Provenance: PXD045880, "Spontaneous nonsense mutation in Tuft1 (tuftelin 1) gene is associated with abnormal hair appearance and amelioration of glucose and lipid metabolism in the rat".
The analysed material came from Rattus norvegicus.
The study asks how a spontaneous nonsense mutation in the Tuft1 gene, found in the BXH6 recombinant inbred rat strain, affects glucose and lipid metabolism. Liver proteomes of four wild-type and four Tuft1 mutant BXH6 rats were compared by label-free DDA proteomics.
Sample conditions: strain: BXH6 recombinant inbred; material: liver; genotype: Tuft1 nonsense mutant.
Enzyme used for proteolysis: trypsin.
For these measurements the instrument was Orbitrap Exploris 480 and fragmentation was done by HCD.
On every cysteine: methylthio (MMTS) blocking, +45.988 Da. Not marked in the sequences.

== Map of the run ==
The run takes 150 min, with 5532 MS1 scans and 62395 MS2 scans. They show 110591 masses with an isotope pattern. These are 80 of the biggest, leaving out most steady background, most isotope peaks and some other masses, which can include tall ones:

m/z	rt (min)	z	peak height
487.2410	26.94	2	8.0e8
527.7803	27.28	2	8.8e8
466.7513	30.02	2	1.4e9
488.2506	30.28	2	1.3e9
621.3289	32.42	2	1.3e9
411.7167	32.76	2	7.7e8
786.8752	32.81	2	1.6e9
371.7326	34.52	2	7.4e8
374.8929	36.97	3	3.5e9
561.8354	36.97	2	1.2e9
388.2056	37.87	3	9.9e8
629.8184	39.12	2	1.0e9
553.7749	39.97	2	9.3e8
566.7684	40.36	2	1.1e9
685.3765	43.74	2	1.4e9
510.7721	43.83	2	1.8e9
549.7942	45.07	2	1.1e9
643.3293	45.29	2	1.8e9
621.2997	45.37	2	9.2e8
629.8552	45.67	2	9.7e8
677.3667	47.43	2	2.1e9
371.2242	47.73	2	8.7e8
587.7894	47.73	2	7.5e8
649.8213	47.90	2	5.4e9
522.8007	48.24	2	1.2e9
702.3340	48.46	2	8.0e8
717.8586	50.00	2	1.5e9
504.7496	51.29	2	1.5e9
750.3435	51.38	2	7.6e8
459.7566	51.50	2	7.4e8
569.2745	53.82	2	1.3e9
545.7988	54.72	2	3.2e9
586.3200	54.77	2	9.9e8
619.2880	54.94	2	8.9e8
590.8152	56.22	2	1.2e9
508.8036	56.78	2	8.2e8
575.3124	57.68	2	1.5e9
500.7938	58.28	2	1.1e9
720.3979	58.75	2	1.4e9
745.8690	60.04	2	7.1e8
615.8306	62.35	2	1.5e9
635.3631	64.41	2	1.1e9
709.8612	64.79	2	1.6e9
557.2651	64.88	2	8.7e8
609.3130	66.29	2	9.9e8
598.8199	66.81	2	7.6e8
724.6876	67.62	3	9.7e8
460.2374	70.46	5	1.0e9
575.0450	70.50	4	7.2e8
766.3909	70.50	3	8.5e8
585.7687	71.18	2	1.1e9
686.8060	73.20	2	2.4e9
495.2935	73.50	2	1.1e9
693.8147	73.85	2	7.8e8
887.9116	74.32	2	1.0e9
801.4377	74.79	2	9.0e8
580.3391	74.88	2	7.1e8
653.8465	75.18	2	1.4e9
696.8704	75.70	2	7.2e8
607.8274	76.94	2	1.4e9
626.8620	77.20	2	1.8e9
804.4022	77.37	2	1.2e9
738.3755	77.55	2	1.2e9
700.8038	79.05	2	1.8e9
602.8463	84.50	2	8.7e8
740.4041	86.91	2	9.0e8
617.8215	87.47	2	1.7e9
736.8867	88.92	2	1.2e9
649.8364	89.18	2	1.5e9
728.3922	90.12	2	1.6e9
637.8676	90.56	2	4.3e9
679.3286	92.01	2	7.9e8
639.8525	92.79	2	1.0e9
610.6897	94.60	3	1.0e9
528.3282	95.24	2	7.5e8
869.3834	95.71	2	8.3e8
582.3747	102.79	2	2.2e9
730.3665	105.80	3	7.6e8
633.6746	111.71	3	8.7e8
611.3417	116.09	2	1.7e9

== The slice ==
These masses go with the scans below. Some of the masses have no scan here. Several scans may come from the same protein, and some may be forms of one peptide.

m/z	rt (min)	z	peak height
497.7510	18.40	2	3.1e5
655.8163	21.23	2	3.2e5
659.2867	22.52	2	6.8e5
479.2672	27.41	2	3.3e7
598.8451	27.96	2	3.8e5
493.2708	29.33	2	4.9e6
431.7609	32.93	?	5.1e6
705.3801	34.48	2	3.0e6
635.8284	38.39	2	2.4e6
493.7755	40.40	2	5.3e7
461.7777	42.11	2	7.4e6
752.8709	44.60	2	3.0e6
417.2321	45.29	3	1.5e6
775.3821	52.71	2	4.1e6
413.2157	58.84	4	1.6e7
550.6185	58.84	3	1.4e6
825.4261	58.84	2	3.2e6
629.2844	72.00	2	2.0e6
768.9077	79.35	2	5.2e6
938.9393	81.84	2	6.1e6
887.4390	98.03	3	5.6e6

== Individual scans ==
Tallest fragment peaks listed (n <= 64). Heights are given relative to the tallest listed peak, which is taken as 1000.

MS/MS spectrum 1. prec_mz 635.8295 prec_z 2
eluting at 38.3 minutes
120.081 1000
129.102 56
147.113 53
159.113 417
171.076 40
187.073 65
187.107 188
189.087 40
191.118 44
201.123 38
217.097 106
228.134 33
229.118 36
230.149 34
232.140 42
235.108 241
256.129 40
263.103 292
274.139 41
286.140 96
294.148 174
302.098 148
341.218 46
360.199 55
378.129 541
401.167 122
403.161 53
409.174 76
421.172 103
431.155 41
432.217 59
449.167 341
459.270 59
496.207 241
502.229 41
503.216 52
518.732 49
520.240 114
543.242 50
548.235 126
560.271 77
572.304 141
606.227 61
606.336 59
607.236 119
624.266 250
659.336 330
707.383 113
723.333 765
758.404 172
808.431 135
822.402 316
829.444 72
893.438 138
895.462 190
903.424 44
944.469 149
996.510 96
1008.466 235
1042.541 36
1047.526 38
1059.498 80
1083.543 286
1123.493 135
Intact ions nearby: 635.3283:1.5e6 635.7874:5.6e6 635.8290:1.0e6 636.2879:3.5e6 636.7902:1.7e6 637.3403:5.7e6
Top candidate: SVSTSTTFVQGR isolated at M+1 (fairly high)
What each peak is:
y2: 232.140
y3: 360.199
y4: 459.270
y5: 606.336
y6: 707.383
y7: 808.431
y8: 895.462
y9: 996.510
y10: 1083.543
b2: 187.107
b3: 274.139
b3-H2O: 256.129
a2: 159.113
imm F: 120.081

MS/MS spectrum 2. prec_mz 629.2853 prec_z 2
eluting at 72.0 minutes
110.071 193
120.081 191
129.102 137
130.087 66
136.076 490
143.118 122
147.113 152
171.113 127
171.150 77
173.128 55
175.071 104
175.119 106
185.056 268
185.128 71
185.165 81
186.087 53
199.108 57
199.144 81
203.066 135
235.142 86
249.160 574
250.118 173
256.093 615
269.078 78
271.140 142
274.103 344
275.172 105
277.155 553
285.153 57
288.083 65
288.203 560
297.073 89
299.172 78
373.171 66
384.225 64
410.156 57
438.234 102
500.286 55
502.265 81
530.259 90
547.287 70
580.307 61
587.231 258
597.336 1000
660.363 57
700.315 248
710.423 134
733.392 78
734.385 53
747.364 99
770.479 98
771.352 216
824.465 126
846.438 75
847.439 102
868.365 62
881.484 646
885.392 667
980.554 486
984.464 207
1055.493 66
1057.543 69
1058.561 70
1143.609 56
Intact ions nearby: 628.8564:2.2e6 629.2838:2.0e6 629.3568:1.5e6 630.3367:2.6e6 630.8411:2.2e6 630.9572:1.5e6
Top candidate: DSAVNAICYGAK (high)
From: H/ACA ribonucleoprotein complex subunit DKC1 (Dkc1, P40615)
What each peak is:
y1: 147.113
y3: 275.172
y4: 438.234
y5: 587.231
y6: 700.315
y7: 771.352
y8: 885.392
y9: 984.464
y10: 1055.493
b2: 203.066
b3: 274.103
b4: 373.171
y1-H2O: 129.102
y1-NH3: 130.087
y8-NH3: 868.365
b2-H2O: 185.056
b3-H2O: 256.093
a2: 175.071
int(AVN): 285.153
int(NAI): 299.172
imm Y: 136.076
Probably mixed in: IYVGNLPPDIR, charge 2, m/z 628.86; its peaks: y1 175.119, b2 277.155, y2 288.203, b5 547.287, y5 597.336, y6 710.423, y7 824.465, y8 881.484, y9 980.554, y10 1143.609

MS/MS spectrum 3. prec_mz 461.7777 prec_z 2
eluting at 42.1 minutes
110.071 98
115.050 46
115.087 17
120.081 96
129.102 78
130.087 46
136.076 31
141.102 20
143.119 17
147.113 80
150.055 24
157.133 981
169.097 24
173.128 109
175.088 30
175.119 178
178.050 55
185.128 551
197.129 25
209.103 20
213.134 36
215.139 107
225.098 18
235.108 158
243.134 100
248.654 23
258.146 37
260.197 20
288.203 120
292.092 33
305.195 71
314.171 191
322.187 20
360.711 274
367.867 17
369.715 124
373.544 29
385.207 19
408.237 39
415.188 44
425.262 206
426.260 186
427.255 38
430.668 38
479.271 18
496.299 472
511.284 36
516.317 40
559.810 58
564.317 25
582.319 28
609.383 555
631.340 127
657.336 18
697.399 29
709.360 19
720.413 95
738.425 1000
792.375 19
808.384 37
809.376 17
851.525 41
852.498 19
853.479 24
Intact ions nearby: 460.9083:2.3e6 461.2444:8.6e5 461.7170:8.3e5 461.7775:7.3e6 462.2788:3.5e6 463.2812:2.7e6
Top candidate: ALELAHLR (high)
From: ATP-binding cassette sub-family C member 2 (Abcc2, Q63120)
What each peak is:
y1: 175.119
y2: 288.203
y3: 425.262
y4: 496.299
y4(2+): 248.654
y5: 609.383
y5(2+): 305.195
y6: 738.425
y6(2+): 369.715
y7(2+): 426.260
b2: 185.128
b3: 314.171
b4: 427.255
y3-NH3: 408.237
y4-NH3: 479.271
y6-H2O: 720.413
y6-H2O(2+): 360.711
a2: 157.133
int(AH): 209.103
int(LE-CO): 215.139
int(LE): 243.134
int(LAH): 322.187
imm H: 110.071

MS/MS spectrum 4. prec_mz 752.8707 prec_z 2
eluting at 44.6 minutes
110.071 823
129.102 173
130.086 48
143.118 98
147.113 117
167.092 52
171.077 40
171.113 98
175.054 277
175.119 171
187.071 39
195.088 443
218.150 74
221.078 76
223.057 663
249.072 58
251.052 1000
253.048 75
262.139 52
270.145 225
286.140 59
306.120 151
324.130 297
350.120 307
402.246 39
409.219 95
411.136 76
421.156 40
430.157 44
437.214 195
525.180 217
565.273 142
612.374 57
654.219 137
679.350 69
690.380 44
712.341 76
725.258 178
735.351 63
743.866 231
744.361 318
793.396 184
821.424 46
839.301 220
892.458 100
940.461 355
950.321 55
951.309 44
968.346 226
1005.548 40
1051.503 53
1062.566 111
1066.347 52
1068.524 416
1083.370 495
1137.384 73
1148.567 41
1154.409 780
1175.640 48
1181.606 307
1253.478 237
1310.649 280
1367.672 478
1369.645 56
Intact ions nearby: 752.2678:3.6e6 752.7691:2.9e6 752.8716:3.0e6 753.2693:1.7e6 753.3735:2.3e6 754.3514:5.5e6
Top candidate: HGEIQFNNYQVR (high)
From: ATP-binding cassette sub-family C member 2 (Abcc2, Q63120)
What each peak is:
y1: 175.119
y3: 402.246
y5: 679.350
y6: 793.396
y7: 940.461
y8: 1068.524
y9: 1181.606
y10: 1310.649
y11: 1367.672
b2: 195.088
b3: 324.130
b4: 437.214
b5: 565.273
b6: 712.341
y8-NH3: 1051.503
b3-H2O: 306.120
a2: 167.092
a4: 409.219
precursor-H2O(2+): 743.866
precursor-NH3(2+): 744.361
int(GE): 187.071
imm H: 110.071
Probably mixed in: TCVADENAENCDK, charge 2, m/z 752.27; its peaks: y1 147.113, b2 251.052, y2 262.139, b3 350.120, y3 411.136, b4 421.156, y4 525.180, y5 654.219, y6 725.258, y7 839.301, y8 968.346, y9 1083.370, y10 1154.409, y11 1253.478

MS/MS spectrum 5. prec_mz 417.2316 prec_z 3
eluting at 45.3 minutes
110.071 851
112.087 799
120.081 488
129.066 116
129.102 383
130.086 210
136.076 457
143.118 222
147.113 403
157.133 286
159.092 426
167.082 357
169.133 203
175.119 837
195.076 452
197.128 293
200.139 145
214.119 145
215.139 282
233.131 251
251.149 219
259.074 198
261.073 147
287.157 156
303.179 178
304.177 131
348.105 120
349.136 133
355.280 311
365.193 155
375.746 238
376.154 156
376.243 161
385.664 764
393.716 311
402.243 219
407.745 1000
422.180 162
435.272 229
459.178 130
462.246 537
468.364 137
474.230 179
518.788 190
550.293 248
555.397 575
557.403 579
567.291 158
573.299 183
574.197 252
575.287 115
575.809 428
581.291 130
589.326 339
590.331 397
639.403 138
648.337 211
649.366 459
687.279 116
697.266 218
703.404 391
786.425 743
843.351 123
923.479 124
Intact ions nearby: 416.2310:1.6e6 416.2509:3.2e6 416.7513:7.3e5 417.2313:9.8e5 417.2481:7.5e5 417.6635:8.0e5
Top candidate: VNLHHVDFLR (high)
From: Family with sequence similarity 83, member H (Fam83h, A0A0G2K8J4)
What each peak is:
y1: 175.119
y3: 435.272
y4: 550.293
y5: 649.366
y6: 786.425
y6(2+): 393.716
y7: 923.479
y7(2+): 462.246
y8(2+): 518.788
y9(2+): 575.809
b2: 214.119
y9-NH3(2+): 567.291
int(NLH): 365.193
imm H: 110.071
imm R-NH3: 112.087
imm F: 120.081

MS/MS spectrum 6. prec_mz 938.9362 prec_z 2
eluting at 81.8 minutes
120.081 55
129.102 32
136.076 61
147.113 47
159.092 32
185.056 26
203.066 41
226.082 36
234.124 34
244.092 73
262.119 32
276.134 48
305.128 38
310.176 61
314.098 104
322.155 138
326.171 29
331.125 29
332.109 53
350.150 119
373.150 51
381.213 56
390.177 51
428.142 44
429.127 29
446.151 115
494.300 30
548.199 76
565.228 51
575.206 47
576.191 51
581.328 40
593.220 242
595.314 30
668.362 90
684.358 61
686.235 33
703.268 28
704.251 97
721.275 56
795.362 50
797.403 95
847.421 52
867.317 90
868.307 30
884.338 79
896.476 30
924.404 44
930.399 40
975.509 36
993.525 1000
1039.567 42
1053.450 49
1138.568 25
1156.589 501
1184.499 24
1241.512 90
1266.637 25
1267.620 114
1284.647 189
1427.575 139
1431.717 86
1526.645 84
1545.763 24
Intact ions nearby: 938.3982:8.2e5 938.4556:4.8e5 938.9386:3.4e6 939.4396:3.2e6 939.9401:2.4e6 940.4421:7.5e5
Top candidate: DSENFQYPVESSLAYK (high)
From: NAD(P)H dehydrogenase [quinone] 1 (Nqo1, P05982)
What each peak is:
y1: 147.113
y2: 310.176
y3: 381.213
y4: 494.300
y5: 581.328
y6: 668.362
y7: 797.403
y8: 896.476
y9: 993.525
y10: 1156.589
y11: 1284.647
y12: 1431.717
y13: 1545.763
b2: 203.066
b3: 332.109
b4: 446.151
b5: 593.220
b6: 721.275
b7: 884.338
y1-H2O: 129.102
y9-H2O: 975.509
y10-H2O: 1138.568
y11-H2O: 1266.637
y11-NH3: 1267.620
b2-H2O: 185.056
b3-H2O: 314.098
b4-H2O: 428.142
b4-NH3: 429.127
b5-H2O: 575.206
b5-NH3: 576.191
b6-H2O: 703.268
b6-NH3: 704.251
b7-NH3: 867.317
a5: 565.228
int(EN-H2O): 226.082
int(NF-CO): 234.124
int(EN): 244.092
int(NF): 262.119
int(FQ): 276.134
int(PVE): 326.171
int(SEN): 331.125
int(NFQ): 390.177
imm F: 120.081
imm Y: 136.076

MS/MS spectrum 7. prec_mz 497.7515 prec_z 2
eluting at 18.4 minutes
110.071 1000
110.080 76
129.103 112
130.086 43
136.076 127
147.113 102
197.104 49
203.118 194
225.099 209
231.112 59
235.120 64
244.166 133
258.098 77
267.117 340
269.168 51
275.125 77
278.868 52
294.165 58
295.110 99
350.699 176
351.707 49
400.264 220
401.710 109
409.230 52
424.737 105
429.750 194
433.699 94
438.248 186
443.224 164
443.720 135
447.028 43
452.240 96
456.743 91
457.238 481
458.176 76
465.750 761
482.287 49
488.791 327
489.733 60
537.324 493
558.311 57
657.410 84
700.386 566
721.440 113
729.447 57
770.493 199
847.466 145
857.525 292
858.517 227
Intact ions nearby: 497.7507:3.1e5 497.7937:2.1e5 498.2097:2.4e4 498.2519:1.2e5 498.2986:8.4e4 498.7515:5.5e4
Top candidate: M(ox)FYHRPK (high)
From: ATP-binding cassette sub-family D member 1 (Abcd1, D3ZHR2)
What each peak is:
y1: 147.113
y2: 244.166
y3: 400.264
y4: 537.324
y4(2+): 269.168
y5: 700.386
y5(2+): 350.699
y6: 847.466
b2: 295.110
b3: 458.176
y1-H2O: 129.103
y1-NH3: 130.086
b2-CH4SO: 231.112
a2: 267.117
precursor-CH4SO(2+): 465.750
int(HR): 294.165
imm H: 110.071
imm Y: 136.076

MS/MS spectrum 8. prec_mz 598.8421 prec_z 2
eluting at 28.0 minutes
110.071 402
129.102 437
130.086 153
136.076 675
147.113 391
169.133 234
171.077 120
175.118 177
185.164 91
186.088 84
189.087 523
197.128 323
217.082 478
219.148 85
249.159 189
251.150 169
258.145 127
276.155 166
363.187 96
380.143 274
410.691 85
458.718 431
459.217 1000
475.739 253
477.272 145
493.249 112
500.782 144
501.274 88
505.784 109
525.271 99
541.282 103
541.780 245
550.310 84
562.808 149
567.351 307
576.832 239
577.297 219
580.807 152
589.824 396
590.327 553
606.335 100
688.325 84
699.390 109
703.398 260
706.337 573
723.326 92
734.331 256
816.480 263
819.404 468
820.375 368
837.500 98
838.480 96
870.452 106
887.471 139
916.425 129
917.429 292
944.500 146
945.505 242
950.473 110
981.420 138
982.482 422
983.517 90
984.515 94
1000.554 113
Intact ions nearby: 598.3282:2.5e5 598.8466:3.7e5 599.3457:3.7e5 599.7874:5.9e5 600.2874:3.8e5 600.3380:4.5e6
Top candidate: PVLSTPSRPSR (high)
From: ATP-binding cassette sub-family D member 1 (Abcd1, D3ZHR2)
What each peak is:
y1: 175.118
y6: 699.390
y8: 887.471
y9: 1000.554
y9(2+): 500.782
y10(2+): 550.310
b2: 197.128
b8: 838.480
y8-NH3: 870.452
y9-NH3: 983.517
a2: 169.133
precursor-NH3(2+): 590.327
y9-NH3 13C: 984.515
Probably mixed in: SEYIETASGNK, charge 2, m/z 599.79; its peaks: y1 147.113, b2 217.082, b3 380.143, y6 577.297, y7 706.337, y9 982.482

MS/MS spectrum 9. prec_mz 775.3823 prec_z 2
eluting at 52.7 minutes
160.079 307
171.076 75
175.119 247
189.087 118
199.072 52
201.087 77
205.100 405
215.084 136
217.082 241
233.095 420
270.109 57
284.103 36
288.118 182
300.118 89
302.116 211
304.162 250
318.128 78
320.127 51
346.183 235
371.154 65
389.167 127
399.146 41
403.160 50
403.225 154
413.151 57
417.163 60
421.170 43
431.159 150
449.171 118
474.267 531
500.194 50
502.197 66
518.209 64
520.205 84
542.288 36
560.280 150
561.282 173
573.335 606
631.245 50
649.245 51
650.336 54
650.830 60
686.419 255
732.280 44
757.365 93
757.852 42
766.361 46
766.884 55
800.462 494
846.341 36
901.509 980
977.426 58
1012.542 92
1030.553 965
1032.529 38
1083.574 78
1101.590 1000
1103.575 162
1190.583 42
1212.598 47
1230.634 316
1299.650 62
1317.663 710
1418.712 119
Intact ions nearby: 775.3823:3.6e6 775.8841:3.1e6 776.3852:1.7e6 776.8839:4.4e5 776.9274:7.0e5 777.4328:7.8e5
Top candidate: MTSEAETNIVAVER (high)
From: ATP-binding cassette sub-family C member 2 (Abcc2, Q63120)
What each peak is:
y1: 175.119
y2: 304.162
y3: 403.225
y4: 474.267
y5: 573.335
y6: 686.419
y7: 800.462
y8: 901.509
y9: 1030.553
y10: 1101.590
y11: 1230.634
y12: 1317.663
y13: 1418.712
b2: 233.095
b3: 320.127
b4: 449.171
b5: 520.205
b6: 649.245
b9: 977.426
y9-H2O: 1012.542
y10-H2O: 1083.574
y10-H2O(2+): 542.288
y12-H2O: 1299.650
y12-H2O(2+): 650.336
b2-H2O: 215.084
b3-H2O: 302.116
b4-H2O: 431.159
b5-H2O: 502.197
b6-H2O: 631.245
b7-H2O: 732.280
a2: 205.100
int(TS-H2O): 171.076
int(TS): 189.087
int(SE-H2O): 199.072
int(EA): 201.087
int(SE): 217.082
int(SEA-H2O): 270.109
int(SEA): 288.118
int(TSE-H2O): 300.118
int(TSE): 318.128
int(TSEA): 389.167
int(SEAE): 417.163

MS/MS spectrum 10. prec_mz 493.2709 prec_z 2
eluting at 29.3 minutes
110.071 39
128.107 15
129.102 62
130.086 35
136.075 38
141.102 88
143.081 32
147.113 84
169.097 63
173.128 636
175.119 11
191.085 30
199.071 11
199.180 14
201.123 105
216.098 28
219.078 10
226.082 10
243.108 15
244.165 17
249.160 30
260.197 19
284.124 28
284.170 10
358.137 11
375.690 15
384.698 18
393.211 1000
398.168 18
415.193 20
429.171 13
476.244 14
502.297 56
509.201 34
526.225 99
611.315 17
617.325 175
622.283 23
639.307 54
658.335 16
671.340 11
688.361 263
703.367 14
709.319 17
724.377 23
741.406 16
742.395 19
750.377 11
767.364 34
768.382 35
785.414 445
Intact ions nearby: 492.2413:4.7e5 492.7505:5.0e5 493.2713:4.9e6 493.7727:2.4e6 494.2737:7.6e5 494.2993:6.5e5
Top candidate: SIPADNQIK (high)
From: NAD(P)H dehydrogenase [quinone] 1 (Nqo1, P05982)
What each peak is:
y1: 147.113
y2: 260.197
y4: 502.297
y5: 617.325
y6: 688.361
y7: 785.414
y7(2+): 393.211
b2: 201.123
y1-H2O: 129.102
y1-NH3: 130.086
y6-NH3: 671.340
y7-NH3: 768.382
y7-NH3(2+): 384.698
b7-NH3: 709.319
a2: 173.128
int(PA-CO): 141.102
int(PA): 169.097
int(NQ): 243.108
int(PAD): 284.124
int(DNQ): 358.137
int(PADN): 398.168
int(ADNQ): 429.171
int(PADNQ): 526.225
int(PADNQI): 639.307

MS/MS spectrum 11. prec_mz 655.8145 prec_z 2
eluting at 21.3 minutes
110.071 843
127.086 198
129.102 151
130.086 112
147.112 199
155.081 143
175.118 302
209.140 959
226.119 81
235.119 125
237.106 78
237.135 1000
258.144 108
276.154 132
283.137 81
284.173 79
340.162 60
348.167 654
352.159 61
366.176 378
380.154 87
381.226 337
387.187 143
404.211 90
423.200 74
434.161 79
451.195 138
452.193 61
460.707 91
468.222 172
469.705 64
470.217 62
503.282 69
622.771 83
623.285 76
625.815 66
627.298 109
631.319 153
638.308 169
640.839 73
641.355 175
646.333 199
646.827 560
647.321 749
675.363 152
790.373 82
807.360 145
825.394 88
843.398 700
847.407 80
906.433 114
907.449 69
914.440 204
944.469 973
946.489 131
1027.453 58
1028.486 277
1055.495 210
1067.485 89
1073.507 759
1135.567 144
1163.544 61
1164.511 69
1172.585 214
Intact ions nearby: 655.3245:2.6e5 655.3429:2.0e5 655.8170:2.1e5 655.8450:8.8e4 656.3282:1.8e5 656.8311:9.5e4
Top candidate: GPQNAPDSYPHK (high)
From: Pleiotropic regulator 1 (Plrg1, Q9WUC8)
What each peak is:
y1: 147.112
y2: 284.173
y3: 381.226
y5: 631.319
y7: 843.398
y8: 914.440
y9: 1028.486
y11(2+): 627.298
b2: 155.081
b3: 283.137
b5: 468.222
b10: 1027.453
b11: 1164.511
y1-H2O: 129.102
y1-NH3: 130.086
y7-H2O: 825.394
b4-NH3: 380.154
b5-NH3: 451.195
a2: 127.086
int(PQN): 340.162
imm H: 110.071

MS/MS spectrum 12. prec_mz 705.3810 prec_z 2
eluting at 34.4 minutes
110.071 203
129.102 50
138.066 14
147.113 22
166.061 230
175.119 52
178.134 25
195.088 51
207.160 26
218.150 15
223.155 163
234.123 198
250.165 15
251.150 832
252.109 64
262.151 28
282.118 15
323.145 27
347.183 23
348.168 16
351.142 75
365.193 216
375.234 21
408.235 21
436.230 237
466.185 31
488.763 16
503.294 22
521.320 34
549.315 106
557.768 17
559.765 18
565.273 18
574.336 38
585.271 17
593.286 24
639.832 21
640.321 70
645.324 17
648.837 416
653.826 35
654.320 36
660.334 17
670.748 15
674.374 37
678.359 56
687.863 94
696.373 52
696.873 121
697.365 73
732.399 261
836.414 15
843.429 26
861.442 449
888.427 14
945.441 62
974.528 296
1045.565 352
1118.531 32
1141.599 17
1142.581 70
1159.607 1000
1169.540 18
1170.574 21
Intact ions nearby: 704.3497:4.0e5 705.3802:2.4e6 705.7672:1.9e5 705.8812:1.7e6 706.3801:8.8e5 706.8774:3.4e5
Top candidate: LHNAIEGTAQLSR (high)
From: H/ACA ribonucleoprotein complex subunit DKC1 (Dkc1, P40615)
What each peak is:
y1: 175.119
y2: 262.151
y3: 375.234
y4: 503.294
y5: 574.336
y7: 732.399
y8: 861.442
y9: 974.528
y10: 1045.565
y11: 1159.607
y12(2+): 648.837
b2: 251.150
b3: 365.193
b4: 436.230
b5: 549.315
b6: 678.359
y8-H2O: 843.429
y11-H2O: 1141.599
y11-NH3: 1142.581
y12-H2O(2+): 639.832
y12-NH3(2+): 640.321
b3-H2O: 347.183
b3-NH3: 348.168
a2: 223.155
a4: 408.235
a5: 521.320
precursor-H2O(2+): 696.373
int(HN): 252.109
int(HNA): 323.145
imm H: 110.071

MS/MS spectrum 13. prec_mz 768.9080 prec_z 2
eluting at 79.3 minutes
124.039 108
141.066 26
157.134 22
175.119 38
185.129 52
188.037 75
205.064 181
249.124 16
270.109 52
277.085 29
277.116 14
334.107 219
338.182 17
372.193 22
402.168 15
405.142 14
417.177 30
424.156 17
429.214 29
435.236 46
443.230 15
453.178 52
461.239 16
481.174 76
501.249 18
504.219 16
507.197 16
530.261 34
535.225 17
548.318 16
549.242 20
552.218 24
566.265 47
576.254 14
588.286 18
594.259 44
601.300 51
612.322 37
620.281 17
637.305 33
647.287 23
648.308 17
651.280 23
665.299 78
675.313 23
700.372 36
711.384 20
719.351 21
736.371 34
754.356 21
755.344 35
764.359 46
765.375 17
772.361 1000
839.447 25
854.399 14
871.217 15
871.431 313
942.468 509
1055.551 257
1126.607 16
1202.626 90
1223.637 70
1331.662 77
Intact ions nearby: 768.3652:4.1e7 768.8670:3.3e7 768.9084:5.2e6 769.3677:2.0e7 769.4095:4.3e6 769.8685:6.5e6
Top candidate: LAEPSSLQYLPYR (fairly high)
From: 3-hydroxy-3-methylglutaryl-coenzyme A reductase (Hmgcr, P51639)
What each peak is:
y1: 175.119
y2: 338.182
y3: 435.236
y4: 548.318
y5: 711.384
y6: 839.447
y9: 1126.607
y10: 1223.637
y10(2+): 612.322
b2: 185.129
a2: 157.134
Probably mixed in: GM(ox)EFLAVPSSYYR, charge 2, m/z 768.36; its peaks: b2 205.064, b3 334.107, b4 481.174, y3 501.249, b5 594.259, b6 665.299, y5 675.313, y6 772.361, y7 871.431, y8 942.468, y9 1055.551, y10 1202.626, y11 1331.662

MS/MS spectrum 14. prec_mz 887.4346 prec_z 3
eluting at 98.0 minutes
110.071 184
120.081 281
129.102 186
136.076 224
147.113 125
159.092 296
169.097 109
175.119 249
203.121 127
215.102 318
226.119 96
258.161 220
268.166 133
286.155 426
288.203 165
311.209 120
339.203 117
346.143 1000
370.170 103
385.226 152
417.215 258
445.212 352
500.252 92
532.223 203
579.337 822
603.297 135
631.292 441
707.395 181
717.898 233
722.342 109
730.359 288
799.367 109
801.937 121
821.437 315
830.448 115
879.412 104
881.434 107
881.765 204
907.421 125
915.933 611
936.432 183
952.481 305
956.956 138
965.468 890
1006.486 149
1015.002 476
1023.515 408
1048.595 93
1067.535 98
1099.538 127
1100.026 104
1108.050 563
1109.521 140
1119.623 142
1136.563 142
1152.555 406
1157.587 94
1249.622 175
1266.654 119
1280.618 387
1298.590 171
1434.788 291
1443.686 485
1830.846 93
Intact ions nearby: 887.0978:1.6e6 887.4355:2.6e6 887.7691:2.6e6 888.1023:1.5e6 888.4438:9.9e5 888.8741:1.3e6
Top candidate: VDMVWVVGGSSVYQEAMNQPGHLR isolated at M+1 (fairly high)
From: Dihydrofolate reductase (Dhfr, Q920D2)
What each peak is:
y1: 175.119
y2: 288.203
y5: 579.337
y6: 707.395
y7: 821.437
y8: 952.481
y9: 1023.515
y10: 1152.555
y11: 1280.618
y12: 1443.686
y12(2+): 722.342
y17: 1830.846
y17(2+): 915.933
y18(2+): 965.468
y19(2+): 1015.002
y20(2+): 1108.050
b2: 215.102
b3: 346.143
b4: 445.212
b5: 631.292
b6: 730.359
y9-NH3: 1006.486
y17-NH3(2+): 907.421
y18-NH3(2+): 956.956
a4: 417.215
a5: 603.297
int(QP): 226.119
int(VW-CO): 258.161
int(VW): 286.155
int(VWV): 385.226
int(DMVW): 532.223
imm H: 110.071
imm Y: 136.076
imm W: 159.092

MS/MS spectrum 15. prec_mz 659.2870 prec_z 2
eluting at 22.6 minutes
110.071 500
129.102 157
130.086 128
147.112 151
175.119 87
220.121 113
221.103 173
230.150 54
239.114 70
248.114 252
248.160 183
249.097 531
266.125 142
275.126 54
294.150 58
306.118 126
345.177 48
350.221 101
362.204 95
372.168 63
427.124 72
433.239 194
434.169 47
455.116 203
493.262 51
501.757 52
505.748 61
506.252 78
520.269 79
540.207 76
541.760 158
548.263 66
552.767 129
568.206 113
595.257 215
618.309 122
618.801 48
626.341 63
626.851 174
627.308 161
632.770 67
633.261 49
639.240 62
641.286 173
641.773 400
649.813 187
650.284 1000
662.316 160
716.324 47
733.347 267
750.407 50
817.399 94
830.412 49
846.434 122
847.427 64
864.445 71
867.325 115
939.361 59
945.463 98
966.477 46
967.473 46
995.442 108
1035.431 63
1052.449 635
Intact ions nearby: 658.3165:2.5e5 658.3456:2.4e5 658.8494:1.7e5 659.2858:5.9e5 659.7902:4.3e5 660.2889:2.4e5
Top candidate: QHGCLANDANTK (high)
From: ADP-ribosylation factor GTPase-activating protein 2 (Arfgap2, Q3MID3)
What each peak is:
y1: 147.112
y2: 248.160
y3: 362.204
y4: 433.239
y5: 548.263
y6: 662.316
y7: 733.347
y8: 846.434
y9: 995.442
y10: 1052.449
y11(2+): 595.257
b2: 266.125
y1-H2O: 129.102
y1-NH3: 130.086
y2-H2O: 230.150
y3-NH3: 345.177
y7-NH3: 716.324
y10-NH3: 1035.431
b2-H2O: 248.114
b2-NH3: 249.097
b3-NH3: 306.118
b4-NH3: 455.116
b5-NH3: 568.206
b6-NH3: 639.240
b8-H2O: 867.325
b8-H2O(2+): 434.169
precursor-H2O(2+): 650.284
imm H: 110.071

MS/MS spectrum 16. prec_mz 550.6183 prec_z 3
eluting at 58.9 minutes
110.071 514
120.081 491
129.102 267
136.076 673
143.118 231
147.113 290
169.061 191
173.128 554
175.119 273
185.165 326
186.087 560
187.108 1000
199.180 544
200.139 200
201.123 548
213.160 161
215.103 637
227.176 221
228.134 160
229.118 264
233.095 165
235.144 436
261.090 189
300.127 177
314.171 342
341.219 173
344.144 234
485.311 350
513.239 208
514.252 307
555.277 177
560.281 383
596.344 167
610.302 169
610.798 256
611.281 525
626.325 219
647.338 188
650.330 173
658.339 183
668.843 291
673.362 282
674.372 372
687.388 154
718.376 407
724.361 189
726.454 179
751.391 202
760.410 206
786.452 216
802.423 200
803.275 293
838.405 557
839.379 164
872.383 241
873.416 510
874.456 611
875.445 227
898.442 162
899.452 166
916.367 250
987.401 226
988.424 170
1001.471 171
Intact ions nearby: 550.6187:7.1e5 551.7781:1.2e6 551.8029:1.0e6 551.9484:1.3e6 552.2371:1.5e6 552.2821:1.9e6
Top candidate: DVVVQHVHFDGLER (fairly high)
From: Sorting and assembly machinery component 50 homolog (Samm50, Q6AXV4)
What each peak is:
y1: 175.119
y7: 873.416
y9(2+): 555.277
y11(2+): 668.843
y12(2+): 718.376
b2: 215.103
b3: 314.171
y10-H2O(2+): 610.302
y10-NH3(2+): 610.798
a2: 187.108
imm H: 110.071
imm F: 120.081
Probably mixed in: VYNISDFSR, charge 2, m/z 550.77; its peaks: y5 611.281, y6 724.361, y7 838.405, y8 1001.471

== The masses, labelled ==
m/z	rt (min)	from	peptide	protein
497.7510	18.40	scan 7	M(ox)FYHRPK	Abcd1
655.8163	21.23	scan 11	GPQNAPDSYPHK	Plrg1
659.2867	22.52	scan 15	QHGCLANDANTK	Arfgap2
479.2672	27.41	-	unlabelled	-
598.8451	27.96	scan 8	PVLSTPSRPSR	Abcd1
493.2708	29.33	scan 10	SIPADNQIK	Nqo1
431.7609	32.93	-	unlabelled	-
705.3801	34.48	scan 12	LHNAIEGTAQLSR	Dkc1
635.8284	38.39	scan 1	SVSTSTTFVQGR isolated at M+1	-
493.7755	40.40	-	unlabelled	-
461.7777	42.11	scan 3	ALELAHLR	Abcc2
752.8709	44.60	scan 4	HGEIQFNNYQVR	Abcc2
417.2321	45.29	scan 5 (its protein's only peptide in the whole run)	VNLHHVDFLR	Fam83h (rests on one peptide)
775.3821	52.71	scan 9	MTSEAETNIVAVER	Abcc2
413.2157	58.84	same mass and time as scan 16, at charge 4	DVVVQHVHFDGLER	Samm50
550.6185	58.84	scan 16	DVVVQHVHFDGLER	Samm50
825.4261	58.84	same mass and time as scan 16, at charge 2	DVVVQHVHFDGLER	Samm50
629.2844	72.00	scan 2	DSAVNAICYGAK	Dkc1
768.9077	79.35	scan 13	LAEPSSLQYLPYR	Hmgcr
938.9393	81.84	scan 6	DSENFQYPVESSLAYK	Nqo1
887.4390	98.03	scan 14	VDMVWVVGGSSVYQEAMNQPGHLR isolated at M+1	Dhfr

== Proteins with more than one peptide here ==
- Scans 2 and 12: 2 peptides of H/ACA ribonucleoprotein complex subunit DKC1 (Dkc1, P40615). These scans cover residues 160-172 and 304-315 of its 509 residues.
- Scans 3, 4 and 9: 3 peptides of ATP-binding cassette sub-family C member 2 (Abcc2, Q63120). These scans cover residues 1254-1267, 1293-1304 and 1405-1412 of its 1541 residues.
- Scans 6 and 10: 2 peptides of NAD(P)H dehydrogenase [quinone] 1 (Nqo1, P05982). These scans cover residues 62-77 and 263-271 of its 274 residues.
- Scans 7 and 8: 2 peptides of ATP-binding cassette sub-family D member 1 (Abcd1, D3ZHR2). These scans cover residues 2-12 and 619-625 of its 737 residues.